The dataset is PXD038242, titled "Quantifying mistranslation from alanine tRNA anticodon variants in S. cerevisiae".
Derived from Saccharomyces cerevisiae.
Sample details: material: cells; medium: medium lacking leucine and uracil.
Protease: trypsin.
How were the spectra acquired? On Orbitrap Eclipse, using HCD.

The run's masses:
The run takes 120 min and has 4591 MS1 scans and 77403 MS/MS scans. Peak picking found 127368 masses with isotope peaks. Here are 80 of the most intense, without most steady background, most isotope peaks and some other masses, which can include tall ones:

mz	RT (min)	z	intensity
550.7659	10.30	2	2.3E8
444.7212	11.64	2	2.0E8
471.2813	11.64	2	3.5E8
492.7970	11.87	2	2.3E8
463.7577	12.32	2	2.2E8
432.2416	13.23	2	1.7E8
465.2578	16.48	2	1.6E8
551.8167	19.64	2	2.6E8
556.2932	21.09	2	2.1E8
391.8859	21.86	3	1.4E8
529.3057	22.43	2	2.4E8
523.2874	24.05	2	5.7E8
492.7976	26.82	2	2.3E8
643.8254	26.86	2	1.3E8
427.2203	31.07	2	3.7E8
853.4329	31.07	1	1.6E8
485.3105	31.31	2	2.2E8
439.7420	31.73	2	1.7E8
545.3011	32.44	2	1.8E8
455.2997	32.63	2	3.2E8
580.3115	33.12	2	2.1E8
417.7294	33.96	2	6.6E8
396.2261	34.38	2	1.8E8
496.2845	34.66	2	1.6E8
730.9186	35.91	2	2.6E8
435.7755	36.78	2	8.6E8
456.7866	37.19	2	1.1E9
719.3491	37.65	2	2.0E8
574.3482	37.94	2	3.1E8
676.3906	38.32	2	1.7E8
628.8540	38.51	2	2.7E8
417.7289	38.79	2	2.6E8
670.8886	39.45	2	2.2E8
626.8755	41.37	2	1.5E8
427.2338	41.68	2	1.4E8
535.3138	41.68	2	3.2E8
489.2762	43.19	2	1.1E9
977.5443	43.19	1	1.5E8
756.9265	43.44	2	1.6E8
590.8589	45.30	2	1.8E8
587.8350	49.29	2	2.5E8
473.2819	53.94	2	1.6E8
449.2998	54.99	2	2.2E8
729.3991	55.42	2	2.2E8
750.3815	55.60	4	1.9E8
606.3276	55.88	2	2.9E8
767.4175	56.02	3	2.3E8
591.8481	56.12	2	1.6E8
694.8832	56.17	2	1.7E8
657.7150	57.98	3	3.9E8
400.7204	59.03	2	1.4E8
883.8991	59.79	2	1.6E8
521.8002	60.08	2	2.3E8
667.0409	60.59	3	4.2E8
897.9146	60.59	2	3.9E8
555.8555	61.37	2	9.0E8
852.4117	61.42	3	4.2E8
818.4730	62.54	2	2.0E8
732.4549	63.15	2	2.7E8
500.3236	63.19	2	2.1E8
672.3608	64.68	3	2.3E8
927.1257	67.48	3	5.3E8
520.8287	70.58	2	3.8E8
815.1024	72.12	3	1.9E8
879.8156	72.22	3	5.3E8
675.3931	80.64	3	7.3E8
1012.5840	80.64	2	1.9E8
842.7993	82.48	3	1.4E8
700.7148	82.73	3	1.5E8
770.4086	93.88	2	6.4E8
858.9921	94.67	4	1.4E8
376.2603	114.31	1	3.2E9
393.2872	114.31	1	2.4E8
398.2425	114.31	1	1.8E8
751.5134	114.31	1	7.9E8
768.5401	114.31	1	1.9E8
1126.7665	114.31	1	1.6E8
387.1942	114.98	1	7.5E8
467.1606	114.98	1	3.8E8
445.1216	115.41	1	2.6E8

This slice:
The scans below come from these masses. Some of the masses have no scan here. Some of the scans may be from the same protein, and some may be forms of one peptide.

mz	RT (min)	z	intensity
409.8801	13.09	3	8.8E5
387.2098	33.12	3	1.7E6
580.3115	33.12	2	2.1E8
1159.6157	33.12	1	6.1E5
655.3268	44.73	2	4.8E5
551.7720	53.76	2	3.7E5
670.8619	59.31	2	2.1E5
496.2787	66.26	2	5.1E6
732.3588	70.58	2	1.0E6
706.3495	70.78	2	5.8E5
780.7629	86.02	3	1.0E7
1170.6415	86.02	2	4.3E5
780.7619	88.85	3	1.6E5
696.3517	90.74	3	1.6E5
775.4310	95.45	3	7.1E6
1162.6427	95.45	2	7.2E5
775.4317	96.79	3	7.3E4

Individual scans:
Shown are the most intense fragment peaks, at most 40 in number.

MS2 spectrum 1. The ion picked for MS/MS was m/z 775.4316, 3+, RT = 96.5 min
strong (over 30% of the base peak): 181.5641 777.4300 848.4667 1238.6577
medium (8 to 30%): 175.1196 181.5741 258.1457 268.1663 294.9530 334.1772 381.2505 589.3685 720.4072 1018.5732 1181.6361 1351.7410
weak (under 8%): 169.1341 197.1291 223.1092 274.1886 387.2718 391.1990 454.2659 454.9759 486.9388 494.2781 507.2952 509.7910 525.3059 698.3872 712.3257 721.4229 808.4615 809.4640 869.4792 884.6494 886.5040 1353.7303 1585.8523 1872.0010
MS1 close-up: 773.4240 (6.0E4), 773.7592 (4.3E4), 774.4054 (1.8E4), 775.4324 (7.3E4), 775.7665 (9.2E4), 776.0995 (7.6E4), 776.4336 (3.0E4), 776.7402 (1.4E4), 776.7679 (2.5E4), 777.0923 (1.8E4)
Matched peaks: {"y1 +R": 175.1196, "y2 +V": 274.1886, "y3 +I": 387.2718, "y5 +TT": 589.3685, "y6 +M": 720.4072, "y7 +G": 777.4300, "y8 +A": 848.4667, "y9 +K[+42.0106]": 1018.5732, "y9²⁺": 509.7910, "y10 +Y": 1181.6361, "y11 +G": 1238.6577, "y12 +L": 1351.7410, "y14 +SF": 1585.8523, "b2 +SK[+42.0106]": 258.1457, "b4 +PV": 454.2659, "b5 +A": 525.3059, "b5-H2O": 507.2952, "b7-H2O": 721.4229, "b8-H2O": 808.4615, "int(PV-CO)": 169.1341, "int(PV)": 197.1291, "int(K[+42.0106]P)": 268.1663, "int(YK[+42.0106])": 334.1772, "int(PVAL)": 381.2505, "int(GYK[+42.0106])": 391.1990, "b8-H2O isotope": 809.4640}
Top candidate: SK[+42.0106]PVALTSFLGYK[+42.0106]AGMTTIVR
Confidence: 90%
Not ruled out: none in contention
Protein: Large ribosomal subunit protein uL3 (RPL3, P14126)

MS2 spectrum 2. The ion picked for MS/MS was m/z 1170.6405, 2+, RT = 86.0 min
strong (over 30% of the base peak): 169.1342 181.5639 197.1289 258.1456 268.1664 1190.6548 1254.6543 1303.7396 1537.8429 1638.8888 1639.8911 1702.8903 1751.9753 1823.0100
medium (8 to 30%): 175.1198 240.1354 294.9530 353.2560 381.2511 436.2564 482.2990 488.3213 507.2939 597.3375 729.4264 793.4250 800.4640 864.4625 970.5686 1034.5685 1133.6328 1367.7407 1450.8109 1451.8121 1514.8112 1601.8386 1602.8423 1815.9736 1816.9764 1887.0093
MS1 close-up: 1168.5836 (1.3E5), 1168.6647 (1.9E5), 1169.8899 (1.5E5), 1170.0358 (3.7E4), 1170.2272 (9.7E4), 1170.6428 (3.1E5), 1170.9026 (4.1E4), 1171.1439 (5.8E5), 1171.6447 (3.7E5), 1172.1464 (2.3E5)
Relative to scan 1, the neutral mass is about 15.99 Da heavier. Shared peaks include scan 1's b2 and y1. Moved by the same mass: that scan's y7 to 793.4250, y8 to 864.4625, y9 to 1034.5685, y11 to 1254.6543, y12 to 1367.7407.
Matched peaks: {"y1 +R": 175.1198, "y4 +TIV": 488.3213, "y7 +GM[+15.9949]T": 793.4250, "y8 +A": 864.4625, "y9 +K[+42.0106]": 1034.5685, "y11 +GY": 1254.6543, "y12 +L": 1367.7407, "y13 +F": 1514.8112, "y14 +S": 1601.8386, "y15 +T": 1702.8903, "y16 +L": 1815.9736, "y17 +A": 1887.0093, "b2 +SK[+42.0106]": 258.1456, "y7-CH4SO": 729.4264, "y8-CH4SO": 800.4640, "y9-CH4SO": 970.5686, "y10-CH4SO": 1133.6328, "y11-CH4SO": 1190.6548, "y12-CH4SO": 1303.7396, "y13-CH4SO": 1450.8109, "y14-CH4SO": 1537.8429, "y15-CH4SO": 1638.8888, "y16-CH4SO": 1751.9753, "y17-CH4SO": 1823.0100, "b2-H2O": 240.1354, "b4-H2O": 436.2564, "b5-H2O": 507.2939, "int(PVA)": 268.1664, "int(PVAL)": 381.2511, "int(PVALT)": 482.2990, "y13-CH4SO isotope": 1451.8121, "y14 isotope": 1602.8423, "y15-CH4SO isotope": 1639.8911, "y16 isotope": 1816.9764}
Top candidate: SK[+42.0106]PVALTSFLGYK[+42.0106]AGM[+15.9949]TTIVR
Confidence: 90%
Not ruled out: none in contention
Protein: Large ribosomal subunit protein uL3 (RPL3, P14126)

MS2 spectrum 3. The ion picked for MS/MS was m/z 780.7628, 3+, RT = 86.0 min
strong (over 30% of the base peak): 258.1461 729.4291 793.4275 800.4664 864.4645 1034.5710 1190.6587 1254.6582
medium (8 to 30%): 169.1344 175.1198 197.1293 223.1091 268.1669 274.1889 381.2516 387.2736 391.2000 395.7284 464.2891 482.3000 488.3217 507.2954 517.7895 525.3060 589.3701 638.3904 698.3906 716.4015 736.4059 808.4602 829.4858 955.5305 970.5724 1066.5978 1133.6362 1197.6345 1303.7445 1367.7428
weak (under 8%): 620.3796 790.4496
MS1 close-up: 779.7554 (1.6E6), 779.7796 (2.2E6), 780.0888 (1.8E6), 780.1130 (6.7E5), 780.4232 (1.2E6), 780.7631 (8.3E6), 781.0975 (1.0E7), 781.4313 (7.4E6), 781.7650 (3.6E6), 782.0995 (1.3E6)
The same neutral mass as scan 2, in a different charge state and at about the same time. Shared peaks include scan 2's b2, y1, y4, y7, y8, y9, y11 and y12.
Matched peaks: {"y1 +R": 175.1198, "y2 +V": 274.1889, "y3 +I": 387.2736, "y4 +T": 488.3217, "y5 +T": 589.3701, "y6 +M[+15.9949]": 736.4059, "y7 +G": 793.4275, "y8 +A": 864.4645, "y9 +K[+42.0106]": 1034.5710, "y9²⁺": 517.7895, "y10 +Y": 1197.6345, "y11 +G": 1254.6582, "y12 +L": 1367.7428, "b2 +SK[+42.0106]": 258.1461, "b5 +PVA": 525.3060, "b6 +L": 638.3904, "y7-CH4SO": 729.4291, "y8-CH4SO": 800.4664, "y9-CH4SO": 970.5724, "y10-CH4SO": 1133.6362, "y11-CH4SO": 1190.6587, "y12-CH4SO": 1303.7445, "b5-H2O": 507.2954, "b6-H2O": 620.3796, "b8-H2O": 808.4602, "b9-H2O": 955.5305, "int(PV-CO)": 169.1344, "int(PV)": 197.1293, "int(K[+42.0106]P)": 268.1669, "int(PVAL)": 381.2516, "int(GYK[+42.0106])": 391.2000, "int(PVALT)": 482.3000}
Top candidate: SK[+42.0106]PVALTSFLGYK[+42.0106]AGM[+15.9949]TTIVR
Confidence: 90%
Not ruled out: none in contention
Protein: Large ribosomal subunit protein uL3 (RPL3, P14126)

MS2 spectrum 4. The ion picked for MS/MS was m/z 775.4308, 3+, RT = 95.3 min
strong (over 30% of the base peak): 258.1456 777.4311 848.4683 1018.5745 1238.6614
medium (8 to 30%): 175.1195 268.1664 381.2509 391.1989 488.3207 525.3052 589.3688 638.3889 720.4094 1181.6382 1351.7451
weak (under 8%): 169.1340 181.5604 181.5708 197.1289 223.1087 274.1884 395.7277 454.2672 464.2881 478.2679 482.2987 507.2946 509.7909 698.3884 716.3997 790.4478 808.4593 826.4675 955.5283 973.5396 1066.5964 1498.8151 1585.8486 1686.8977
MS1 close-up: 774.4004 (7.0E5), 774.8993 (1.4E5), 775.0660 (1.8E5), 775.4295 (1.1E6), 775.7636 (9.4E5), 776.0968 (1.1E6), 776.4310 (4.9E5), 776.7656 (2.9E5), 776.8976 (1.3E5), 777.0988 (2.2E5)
The same precursor as scan 1. Recurring here: scan 1's y7, y8, y9, y9²⁺, y10, y11, y12 and y14.
Matched peaks: {"y1 +R": 175.1195, "y2 +V": 274.1884, "y4 +TI": 488.3207, "y5 +T": 589.3688, "y6 +M": 720.4094, "y7 +G": 777.4311, "y8 +A": 848.4683, "y9 +K[+42.0106]": 1018.5745, "y9²⁺": 509.7909, "y10 +Y": 1181.6382, "y11 +G": 1238.6614, "y12 +L": 1351.7451, "y13 +F": 1498.8151, "y14 +S": 1585.8486, "y15 +T": 1686.8977, "b2 +SK[+42.0106]": 258.1456, "b4 +PV": 454.2672, "b5 +A": 525.3052, "b6 +L": 638.3889, "b8 +TS": 826.4675, "b9 +F": 973.5396, "b5-H2O": 507.2946, "b8-H2O": 808.4593, "b9-H2O": 955.5283, "b9-H2O²⁺": 478.2679, "int(PV-CO)": 169.1340, "int(PV)": 197.1289, "int(K[+42.0106]P)": 268.1664, "int(PVAL)": 381.2509, "int(GYK[+42.0106])": 391.1989, "int(PVALT)": 482.2987}
Top candidate: SK[+42.0106]PVALTSFLGYK[+42.0106]AGMTTIVR
Confidence: 90%
Not ruled out: none in contention
Protein: Large ribosomal subunit protein uL3 (RPL3, P14126)

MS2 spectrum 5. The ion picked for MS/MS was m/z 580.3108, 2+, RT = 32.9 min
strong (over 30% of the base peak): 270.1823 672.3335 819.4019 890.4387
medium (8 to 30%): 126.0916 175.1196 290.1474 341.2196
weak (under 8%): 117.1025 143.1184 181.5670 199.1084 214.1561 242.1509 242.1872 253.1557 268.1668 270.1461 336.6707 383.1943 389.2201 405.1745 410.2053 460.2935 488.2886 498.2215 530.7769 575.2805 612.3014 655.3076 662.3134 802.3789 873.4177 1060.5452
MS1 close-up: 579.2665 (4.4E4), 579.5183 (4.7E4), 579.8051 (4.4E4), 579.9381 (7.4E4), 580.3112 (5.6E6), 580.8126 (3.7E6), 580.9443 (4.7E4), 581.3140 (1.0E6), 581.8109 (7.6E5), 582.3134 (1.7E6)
Matched peaks: {"y1 +R": 175.1196, "y2 +D": 290.1474, "y3 +D": 405.1745, "y4 +K[+42.0106]": 575.2805, "y5 +P": 672.3335, "y5²⁺": 336.6707, "y6 +F": 819.4019, "y6²⁺": 410.2053, "y7 +A": 890.4387, "y8 +K[+42.0106]": 1060.5452, "y8²⁺": 530.7769, "b2 +VK[+42.0106]": 270.1823, "b3 +A": 341.2196, "b4 +F": 488.2886, "y5-NH3": 655.3076, "y6-NH3": 802.3789, "y7-NH3": 873.4177, "b2-NH3": 253.1557, "a2": 242.1872, "a4": 460.2935, "int(K[+42.0106]A-CO)": 214.1561, "int(K[+42.0106]A)": 242.1509, "int(PK[+42.0106])": 268.1668, "int(PK[+42.0106]D)": 383.1943, "int(K[+42.0106]AF)": 389.2201, "int(PK[+42.0106]DD)": 498.2215, "K(ac)-NH3 immonium": 126.0916, "K(ac) immonium": 143.1184}
Top candidate: VK[+42.0106]AFPK[+42.0106]DDR
Confidence: 90%
Not ruled out: none in contention
Protein: Large ribosomal subunit protein uL3 (RPL3, P14126)

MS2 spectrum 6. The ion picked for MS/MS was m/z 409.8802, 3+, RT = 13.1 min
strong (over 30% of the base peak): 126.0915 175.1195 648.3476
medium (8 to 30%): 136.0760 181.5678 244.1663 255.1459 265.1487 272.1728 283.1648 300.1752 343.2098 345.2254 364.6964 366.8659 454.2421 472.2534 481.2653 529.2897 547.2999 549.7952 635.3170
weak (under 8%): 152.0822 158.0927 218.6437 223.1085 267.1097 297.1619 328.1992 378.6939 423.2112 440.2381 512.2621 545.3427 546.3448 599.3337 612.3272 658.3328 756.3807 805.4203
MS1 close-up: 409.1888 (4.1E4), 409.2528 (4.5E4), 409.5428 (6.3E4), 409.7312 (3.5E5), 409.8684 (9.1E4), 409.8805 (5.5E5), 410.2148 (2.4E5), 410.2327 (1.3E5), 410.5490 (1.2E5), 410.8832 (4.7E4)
Matched peaks: {"y1 +R": 175.1195, "y2 +P": 272.1728, "y3 +A": 343.2098, "y4 +E": 472.2534, "y5 +Y": 635.3170, "y6 +K[+42.0106]": 805.4203, "y7²⁺ +R": 481.2653, "y8²⁺ +H": 549.7952, "y8³⁺": 366.8659, "b2 +[+42.0106]-SH": 267.1097, "b3 +R": 423.2112, "b4²⁺ +K[+42.0106]": 297.1619, "b5 +Y": 756.3807, "b5²⁺": 378.6939, "y1-NH3": 158.0927, "y2-NH3": 255.1459, "y4-H2O": 454.2421, "K(ac)-NH3 immonium": 126.0915, "Y immonium": 136.0760}
Top candidate: [+42.0106]-SHRK[+42.0106]YEAPR
Confidence: 99%
Not ruled out: none in contention
Protein: Large ribosomal subunit protein uL3 (RPL3, P14126)

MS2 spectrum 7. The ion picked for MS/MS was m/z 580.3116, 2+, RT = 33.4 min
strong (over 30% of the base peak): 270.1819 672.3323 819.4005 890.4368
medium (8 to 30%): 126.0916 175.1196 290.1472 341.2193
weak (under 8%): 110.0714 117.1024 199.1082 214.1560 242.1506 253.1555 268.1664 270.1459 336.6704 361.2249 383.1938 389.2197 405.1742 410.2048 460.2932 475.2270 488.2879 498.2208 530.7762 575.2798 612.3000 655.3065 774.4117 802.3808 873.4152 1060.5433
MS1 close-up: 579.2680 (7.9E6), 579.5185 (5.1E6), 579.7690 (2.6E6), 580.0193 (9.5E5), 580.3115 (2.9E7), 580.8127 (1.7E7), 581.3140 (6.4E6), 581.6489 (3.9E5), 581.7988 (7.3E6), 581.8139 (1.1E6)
The same precursor as scan 5. Recurring here: that scan's y4, y5, y5²⁺, y6, y6²⁺, y7, y8 and y8²⁺.
Matched peaks: {"y1 +R": 175.1196, "y2 +D": 290.1472, "y3 +D": 405.1742, "y4 +K[+42.0106]": 575.2798, "y5 +P": 672.3323, "y5²⁺": 336.6704, "y6 +F": 819.4005, "y6²⁺": 410.2048, "y7 +A": 890.4368, "y8 +K[+42.0106]": 1060.5433, "y8²⁺": 530.7762, "b2 +VK[+42.0106]": 270.1819, "b3 +A": 341.2193, "b4 +F": 488.2879, "y5-NH3": 655.3065, "y6-NH3": 802.3808, "y7-NH3": 873.4152, "b2-NH3": 253.1555, "a4": 460.2932, "int(K[+42.0106]A-CO)": 214.1560, "int(K[+42.0106]A)": 242.1506, "int(PK[+42.0106])": 268.1664, "int(PK[+42.0106]D)": 383.1938, "int(K[+42.0106]AF)": 389.2197, "int(PK[+42.0106]DD)": 498.2208, "K(ac)-NH3 immonium": 126.0916}
Top candidate: VK[+42.0106]AFPK[+42.0106]DDR
Confidence: 90%
Not ruled out: none in contention
Protein: Large ribosomal subunit protein uL3 (RPL3, P14126)

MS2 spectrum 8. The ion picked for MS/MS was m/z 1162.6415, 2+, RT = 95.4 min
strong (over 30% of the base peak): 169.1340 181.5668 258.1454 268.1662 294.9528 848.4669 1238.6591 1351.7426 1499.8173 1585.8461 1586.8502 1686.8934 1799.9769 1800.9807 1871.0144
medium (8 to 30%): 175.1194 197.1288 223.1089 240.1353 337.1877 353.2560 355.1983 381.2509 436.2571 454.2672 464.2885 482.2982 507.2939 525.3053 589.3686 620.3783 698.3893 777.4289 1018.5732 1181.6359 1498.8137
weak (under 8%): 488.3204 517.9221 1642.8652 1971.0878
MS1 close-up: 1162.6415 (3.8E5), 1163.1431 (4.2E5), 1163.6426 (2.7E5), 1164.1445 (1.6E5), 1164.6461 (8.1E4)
Same neutral mass as scan 4, in a different charge state and at about the same time. Recurring here: scan 4's y8, y9, y10, y11, y12, y13, y14 and y15.
Matched peaks: {"y1 +R": 175.1194, "y4 +TIV": 488.3204, "y5 +T": 589.3686, "y7 +GM": 777.4289, "y8 +A": 848.4669, "y9 +K[+42.0106]": 1018.5732, "y10 +Y": 1181.6359, "y11 +G": 1238.6591, "y12 +L": 1351.7426, "y13 +F": 1498.8137, "y14 +S": 1585.8461, "y15 +T": 1686.8934, "y16 +L": 1799.9769, "y17 +A": 1871.0144, "b2 +SK[+42.0106]": 258.1454, "b3 +P": 355.1983, "b4 +V": 454.2672, "b5 +A": 525.3053, "b2-H2O": 240.1353, "b3-H2O": 337.1877, "b4-H2O": 436.2571, "b5-H2O": 507.2939, "b6-H2O": 620.3783, "b15-H2O": 1586.8502, "int(PV-CO)": 169.1340, "int(PV)": 197.1288, "int(K[+42.0106]P)": 268.1662, "int(PVAL)": 381.2509, "int(PVALT)": 482.2982, "y13 isotope": 1499.8173, "y16 isotope": 1800.9807}
Top candidate: SK[+42.0106]PVALTSFLGYK[+42.0106]AGMTTIVR
Confidence: 90%
Not ruled out: none in contention
Protein: Large ribosomal subunit protein uL3 (RPL3, P14126)

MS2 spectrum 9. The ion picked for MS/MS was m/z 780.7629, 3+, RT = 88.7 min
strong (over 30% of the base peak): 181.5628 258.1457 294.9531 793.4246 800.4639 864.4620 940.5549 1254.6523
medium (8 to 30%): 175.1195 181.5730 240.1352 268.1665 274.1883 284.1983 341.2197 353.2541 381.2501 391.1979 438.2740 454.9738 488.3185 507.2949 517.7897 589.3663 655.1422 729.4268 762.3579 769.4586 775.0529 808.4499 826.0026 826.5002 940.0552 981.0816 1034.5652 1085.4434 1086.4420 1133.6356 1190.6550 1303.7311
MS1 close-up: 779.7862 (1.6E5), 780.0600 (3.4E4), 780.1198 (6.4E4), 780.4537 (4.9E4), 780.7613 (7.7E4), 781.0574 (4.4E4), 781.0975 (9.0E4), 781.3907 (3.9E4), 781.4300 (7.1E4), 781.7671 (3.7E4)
Matched peaks: {"y1 +R": 175.1195, "y2 +V": 274.1883, "y4 +TI": 488.3185, "y5 +T": 589.3663, "y7 +GM[+15.9949]": 793.4246, "y8 +A": 864.4620, "y9 +K[+42.0106]": 1034.5652, "y9²⁺": 517.7897, "y11 +GY": 1254.6523, "b2 +SK[+42.0106]": 258.1457, "y7-CH4SO": 729.4268, "y8-CH4SO": 800.4639, "y10-CH4SO": 1133.6356, "y11-CH4SO": 1190.6550, "y12-CH4SO": 1303.7311, "b2-H2O": 240.1352, "b5-H2O": 507.2949, "b8-H2O": 808.4499, "int(PVA)": 268.1665, "int(VAL)": 284.1983, "int(PVAL)": 381.2501, "int(GYK[+42.0106])": 391.1979, "int(K[+42.0106]PVA)": 438.2740}
Top candidate: SK[+42.0106]PVALTSFLGYK[+42.0106]AGM[+15.9949]TTIVR
Confidence: 40%
Not ruled out: none of these 60%
Protein: Large ribosomal subunit protein uL3 (RPL3, P14126), if the peptide is right

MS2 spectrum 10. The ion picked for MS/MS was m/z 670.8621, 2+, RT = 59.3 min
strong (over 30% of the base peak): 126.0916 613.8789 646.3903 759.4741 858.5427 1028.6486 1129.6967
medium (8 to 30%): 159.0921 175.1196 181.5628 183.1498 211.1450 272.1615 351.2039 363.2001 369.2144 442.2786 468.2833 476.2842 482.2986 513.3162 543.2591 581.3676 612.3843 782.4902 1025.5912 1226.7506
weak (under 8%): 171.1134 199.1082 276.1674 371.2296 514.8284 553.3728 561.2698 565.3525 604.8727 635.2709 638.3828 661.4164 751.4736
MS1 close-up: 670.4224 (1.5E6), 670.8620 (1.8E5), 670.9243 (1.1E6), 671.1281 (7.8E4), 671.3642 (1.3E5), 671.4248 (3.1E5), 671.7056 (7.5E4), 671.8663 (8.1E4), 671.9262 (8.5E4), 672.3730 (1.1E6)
Matched peaks: {"y1 +R": 175.1196, "y3 +PK[+42.0106]": 442.2786, "y4 +A": 513.3162, "y5 +V": 612.3843, "y6 +K[+42.0106]": 782.4902, "y8 +GW": 1025.5912, "K(ac)-NH3 immonium": 126.0916, "W immonium": 159.0921}
Top candidate: EWGWK[+42.0106]VAPK[+42.0106]R
Confidence: 40%
Not ruled out: none of these 60%
Protein: 25S rRNA (cytosine(2278)-C(5))-methyltransferase (RCM1, P53972), if the peptide is right

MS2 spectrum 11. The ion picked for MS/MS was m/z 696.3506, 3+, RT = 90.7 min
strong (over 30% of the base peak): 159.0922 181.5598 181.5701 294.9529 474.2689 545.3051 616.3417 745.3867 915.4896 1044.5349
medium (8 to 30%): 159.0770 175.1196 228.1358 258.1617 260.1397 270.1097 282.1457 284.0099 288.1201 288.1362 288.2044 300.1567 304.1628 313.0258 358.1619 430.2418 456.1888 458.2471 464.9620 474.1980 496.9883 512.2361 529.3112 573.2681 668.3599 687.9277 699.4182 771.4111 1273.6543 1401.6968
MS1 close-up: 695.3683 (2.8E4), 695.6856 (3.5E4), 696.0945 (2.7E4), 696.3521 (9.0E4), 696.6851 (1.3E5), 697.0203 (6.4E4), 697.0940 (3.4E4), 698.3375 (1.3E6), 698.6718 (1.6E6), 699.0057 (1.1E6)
Matched peaks: {"y1 +R": 175.1196, "y2 +E": 304.1628, "y3 +K[+42.0106]": 474.2689, "y4 +A": 545.3051, "y5 +A": 616.3417, "y6 +E": 745.3867, "y7 +K[+42.0106]": 915.4896, "y7²⁺": 458.2471, "y8 +E": 1044.5349, "y11 +EDI": 1401.6968, "b3 +DAT": 288.1201, "b4 +W": 474.1980, "b5 +V": 573.2681, "b3-H2O": 270.1097, "b4-H2O": 456.1888, "a2": 159.0770, "int(TW-CO)": 260.1397, "int(EK[+42.0106]-H2O)": 282.1457, "int(TW)": 288.1362, "int(EK[+42.0106])": 300.1567, "int(LED)": 358.1619, "W immonium": 159.0922}
Top candidate: DATWVLEDIEK[+42.0106]EAAK[+42.0106]ER
Confidence: 90%
Not ruled out: none in contention
Protein: 25S rRNA (cytosine(2278)-C(5))-methyltransferase (RCM1, P53972)

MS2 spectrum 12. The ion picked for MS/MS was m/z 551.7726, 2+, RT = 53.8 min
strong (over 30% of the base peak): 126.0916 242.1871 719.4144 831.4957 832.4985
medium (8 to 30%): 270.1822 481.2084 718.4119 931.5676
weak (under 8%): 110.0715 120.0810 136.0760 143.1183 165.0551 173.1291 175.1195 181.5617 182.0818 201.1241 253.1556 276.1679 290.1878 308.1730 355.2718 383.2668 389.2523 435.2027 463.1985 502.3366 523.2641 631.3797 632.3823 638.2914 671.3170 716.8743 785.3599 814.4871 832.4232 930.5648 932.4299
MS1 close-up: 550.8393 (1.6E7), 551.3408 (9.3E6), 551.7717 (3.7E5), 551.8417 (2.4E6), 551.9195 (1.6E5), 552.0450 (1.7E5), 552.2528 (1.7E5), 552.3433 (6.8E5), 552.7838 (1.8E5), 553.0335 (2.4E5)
Matched peaks: {"y1 +R": 175.1195, "y4 +SFN": 523.2641, "y5 +D": 638.2914, "y6 +F": 785.3599, "y7 +F": 932.4299, "a1": 143.1183, "a2": 290.1878, "F immonium": 120.0810, "K(ac)-NH3 immonium": 126.0916}
Top candidate: K[+42.0106]FFDSFNR
Confidence: 90%
Not ruled out: none in contention
Protein: 25S rRNA (cytosine(2278)-C(5))-methyltransferase (RCM1, P53972)

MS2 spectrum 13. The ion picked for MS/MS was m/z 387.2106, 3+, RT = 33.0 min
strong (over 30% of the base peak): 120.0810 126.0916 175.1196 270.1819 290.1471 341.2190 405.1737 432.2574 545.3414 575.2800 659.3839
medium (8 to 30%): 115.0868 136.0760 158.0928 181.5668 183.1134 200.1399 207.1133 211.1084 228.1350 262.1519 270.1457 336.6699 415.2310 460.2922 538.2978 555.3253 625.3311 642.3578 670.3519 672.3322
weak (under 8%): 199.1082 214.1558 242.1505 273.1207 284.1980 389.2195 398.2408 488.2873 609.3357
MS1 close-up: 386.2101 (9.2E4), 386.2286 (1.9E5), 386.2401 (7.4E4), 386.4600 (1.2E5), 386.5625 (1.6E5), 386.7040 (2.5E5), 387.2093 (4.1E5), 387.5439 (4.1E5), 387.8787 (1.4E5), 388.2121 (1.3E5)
The same neutral mass as scan 7, in a different charge state and at about the same time. The peaks in common include that scan's b3, b4, y1, y2, y3, y4, y5 and y5²⁺.
Matched peaks: {"y1 +R": 175.1196, "y2 +D": 290.1471, "y3 +D": 405.1737, "y4 +K[+42.0106]": 575.2800, "y5 +P": 672.3322, "y5²⁺": 336.6699, "b2 +VK[+42.0106]": 270.1819, "b3 +A": 341.2190, "b4 +F": 488.2873, "y1-NH3": 158.0928, "y2-NH3": 273.1207, "a4": 460.2922, "int(K[+42.0106]A-CO)": 214.1558, "int(K[+42.0106]A)": 242.1505, "int(K[+42.0106]AF)": 389.2195, "F immonium": 120.0810, "K(ac)-NH3 immonium": 126.0916}
Top candidate: VK[+42.0106]AFPK[+42.0106]DDR
Confidence: 90%
Not ruled out: none in contention
Protein: Large ribosomal subunit protein uL3 (RPL3, P14126)

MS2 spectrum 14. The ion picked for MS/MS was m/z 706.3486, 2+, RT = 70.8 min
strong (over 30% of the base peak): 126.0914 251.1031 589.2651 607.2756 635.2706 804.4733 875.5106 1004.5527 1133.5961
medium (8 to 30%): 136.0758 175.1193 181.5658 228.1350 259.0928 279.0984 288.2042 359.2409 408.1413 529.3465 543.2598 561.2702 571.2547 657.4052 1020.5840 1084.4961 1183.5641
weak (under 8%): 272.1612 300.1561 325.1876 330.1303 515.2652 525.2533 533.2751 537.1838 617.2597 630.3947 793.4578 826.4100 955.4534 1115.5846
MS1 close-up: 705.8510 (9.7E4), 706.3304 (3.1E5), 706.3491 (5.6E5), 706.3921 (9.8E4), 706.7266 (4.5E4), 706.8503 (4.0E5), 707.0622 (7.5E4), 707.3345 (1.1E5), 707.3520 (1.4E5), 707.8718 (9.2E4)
Matched peaks: {"y1 +R": 175.1193, "y6": 826.4100, "y7 +E": 955.4534, "y8 +E": 1084.4961, "y9 +V": 1183.5641, "b2 +GK[+42.0106]": 228.1350, "y4-NH3": 533.2751, "K(ac)-NH3 immonium": 126.0914}
Top candidate: GK[+42.0106]VEEFEEVFR via the M+1 peak
Confidence: 70%
Not ruled out: none of these 30%
Protein: 25S rRNA (cytosine(2278)-C(5))-methyltransferase (RCM1, P53972), if the peptide is right

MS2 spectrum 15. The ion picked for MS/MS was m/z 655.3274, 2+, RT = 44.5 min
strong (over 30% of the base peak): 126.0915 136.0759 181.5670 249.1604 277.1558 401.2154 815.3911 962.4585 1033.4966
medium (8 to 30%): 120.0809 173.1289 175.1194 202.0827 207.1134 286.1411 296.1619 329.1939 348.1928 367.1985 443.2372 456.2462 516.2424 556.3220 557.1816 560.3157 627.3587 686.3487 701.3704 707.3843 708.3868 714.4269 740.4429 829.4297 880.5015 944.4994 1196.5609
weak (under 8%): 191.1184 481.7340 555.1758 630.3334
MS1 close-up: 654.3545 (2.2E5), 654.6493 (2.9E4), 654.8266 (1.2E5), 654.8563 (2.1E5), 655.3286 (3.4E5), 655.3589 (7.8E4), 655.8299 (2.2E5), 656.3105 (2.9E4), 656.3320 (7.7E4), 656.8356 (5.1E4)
Matched peaks: {"y1 +R": 175.1194, "y3 +PE": 401.2154, "y4 +D": 516.2424, "y5 +K[+42.0106]": 686.3487, "y6 +E": 815.3911, "y7 +F": 962.4585, "y7²⁺": 481.7340, "y8 +A": 1033.4966, "y9 +Y": 1196.5609, "b2 +IY": 277.1558, "b3 +A": 348.1928, "a2": 249.1604, "int(K[+42.0106]D)": 286.1411, "F immonium": 120.0809, "K(ac)-NH3 immonium": 126.0915, "Y immonium": 136.0759}
Top candidate: IYAFEK[+42.0106]DPER
Confidence: 99%
Not ruled out: none in contention
Protein: 25S rRNA (cytosine(2278)-C(5))-methyltransferase (RCM1, P53972)

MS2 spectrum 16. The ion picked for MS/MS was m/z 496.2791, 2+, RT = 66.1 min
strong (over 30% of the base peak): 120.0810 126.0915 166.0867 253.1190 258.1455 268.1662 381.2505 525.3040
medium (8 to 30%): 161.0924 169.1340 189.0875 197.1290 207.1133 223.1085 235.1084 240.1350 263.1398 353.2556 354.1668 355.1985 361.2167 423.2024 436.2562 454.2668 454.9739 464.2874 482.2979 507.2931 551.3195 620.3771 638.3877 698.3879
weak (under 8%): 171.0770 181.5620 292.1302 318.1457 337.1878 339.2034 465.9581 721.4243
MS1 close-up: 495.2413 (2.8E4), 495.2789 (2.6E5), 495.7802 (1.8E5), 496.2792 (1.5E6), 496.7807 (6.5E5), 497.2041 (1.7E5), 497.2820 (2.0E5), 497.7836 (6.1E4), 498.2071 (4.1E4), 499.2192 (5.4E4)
Against scan 8, the neutral mass is about 1332.72 Da lighter. Shared peaks include that scan's b2, b3, b4 and b5. Shifted by that mass: scan 8's y13 to 166.0867 (y1 here), y14 to 253.1190 (y2 here), y15 to 354.1668 (y3 here).
Matched peaks: {"y1 +F": 166.0867, "y2 +S": 253.1190, "y3 +T": 354.1668, "b2 +SK[+42.0106]": 258.1455, "b3 +P": 355.1985, "b4 +V": 454.2668, "b5 +A": 525.3040, "b6 +L": 638.3877, "y2-H2O": 235.1084, "b2-H2O": 240.1350, "b3-H2O": 337.1878, "b4-H2O": 436.2562, "b5-H2O": 507.2931, "b6-H2O": 620.3771, "b7-H2O": 721.4243, "b7-H2O²⁺": 361.2167, "int(TS-CO)": 161.0924, "int(PV-CO)": 169.1340, "int(TS-H2O)": 171.0770, "int(TS)": 189.0875, "int(PV)": 197.1290, "int(K[+42.0106]P)": 268.1662, "int(PVAL)": 381.2505, "int(PVALT)": 482.2979, "F immonium": 120.0810, "K(ac)-NH3 immonium": 126.0915}
Top candidate: SK[+42.0106]PVALTSF
Confidence: 95%
Not ruled out: none in contention
Protein: Large ribosomal subunit protein uL3 (RPL3, P14126)

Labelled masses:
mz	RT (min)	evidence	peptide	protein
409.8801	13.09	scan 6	[+42.0106]-SHRK[+42.0106]YEAPR	RPL3
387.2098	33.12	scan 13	VK[+42.0106]AFPK[+42.0106]DDR	RPL3
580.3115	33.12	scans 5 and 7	VK[+42.0106]AFPK[+42.0106]DDR	RPL3
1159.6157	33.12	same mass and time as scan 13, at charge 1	VK[+42.0106]AFPK[+42.0106]DDR	RPL3
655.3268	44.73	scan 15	IYAFEK[+42.0106]DPER	RCM1
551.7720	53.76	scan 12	K[+42.0106]FFDSFNR	RCM1
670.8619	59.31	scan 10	EWGWK[+42.0106]VAPK[+42.0106]R (only a guess)	RCM1, if the peptide is right
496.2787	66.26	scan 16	SK[+42.0106]PVALTSF	RPL3
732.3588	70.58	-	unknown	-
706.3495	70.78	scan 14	GK[+42.0106]VEEFEEVFR via the M+1 peak (uncertain)	RCM1, if the peptide is right
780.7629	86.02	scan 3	SK[+42.0106]PVALTSFLGYK[+42.0106]AGM[+15.9949]TTIVR	RPL3
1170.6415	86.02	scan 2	SK[+42.0106]PVALTSFLGYK[+42.0106]AGM[+15.9949]TTIVR	RPL3
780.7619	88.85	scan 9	SK[+42.0106]PVALTSFLGYK[+42.0106]AGM[+15.9949]TTIVR (only a guess)	RPL3, if the peptide is right
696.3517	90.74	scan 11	DATWVLEDIEK[+42.0106]EAAK[+42.0106]ER	RCM1
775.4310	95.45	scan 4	SK[+42.0106]PVALTSFLGYK[+42.0106]AGMTTIVR	RPL3
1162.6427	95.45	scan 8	SK[+42.0106]PVALTSFLGYK[+42.0106]AGMTTIVR	RPL3
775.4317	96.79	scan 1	SK[+42.0106]PVALTSFLGYK[+42.0106]AGMTTIVR	RPL3

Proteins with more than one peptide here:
- Scans 1, 2, 3, 4, 5, 6, 7, 8, 13 and 16: 4 peptides of Large ribosomal subunit protein uL3 (RPL3, P14126). These scans cover residues 2-10 and 29-58 of its 387 residues. Scan 9 may belong here too.
- Scans 11, 12 and 15: 3 peptides of 25S rRNA (cytosine(2278)-C(5))-methyltransferase (RCM1, P53972). These scans cover residues 6-22, 276-285 and 339-346 of its 490 residues. Scans 10 and 14 may belong here too.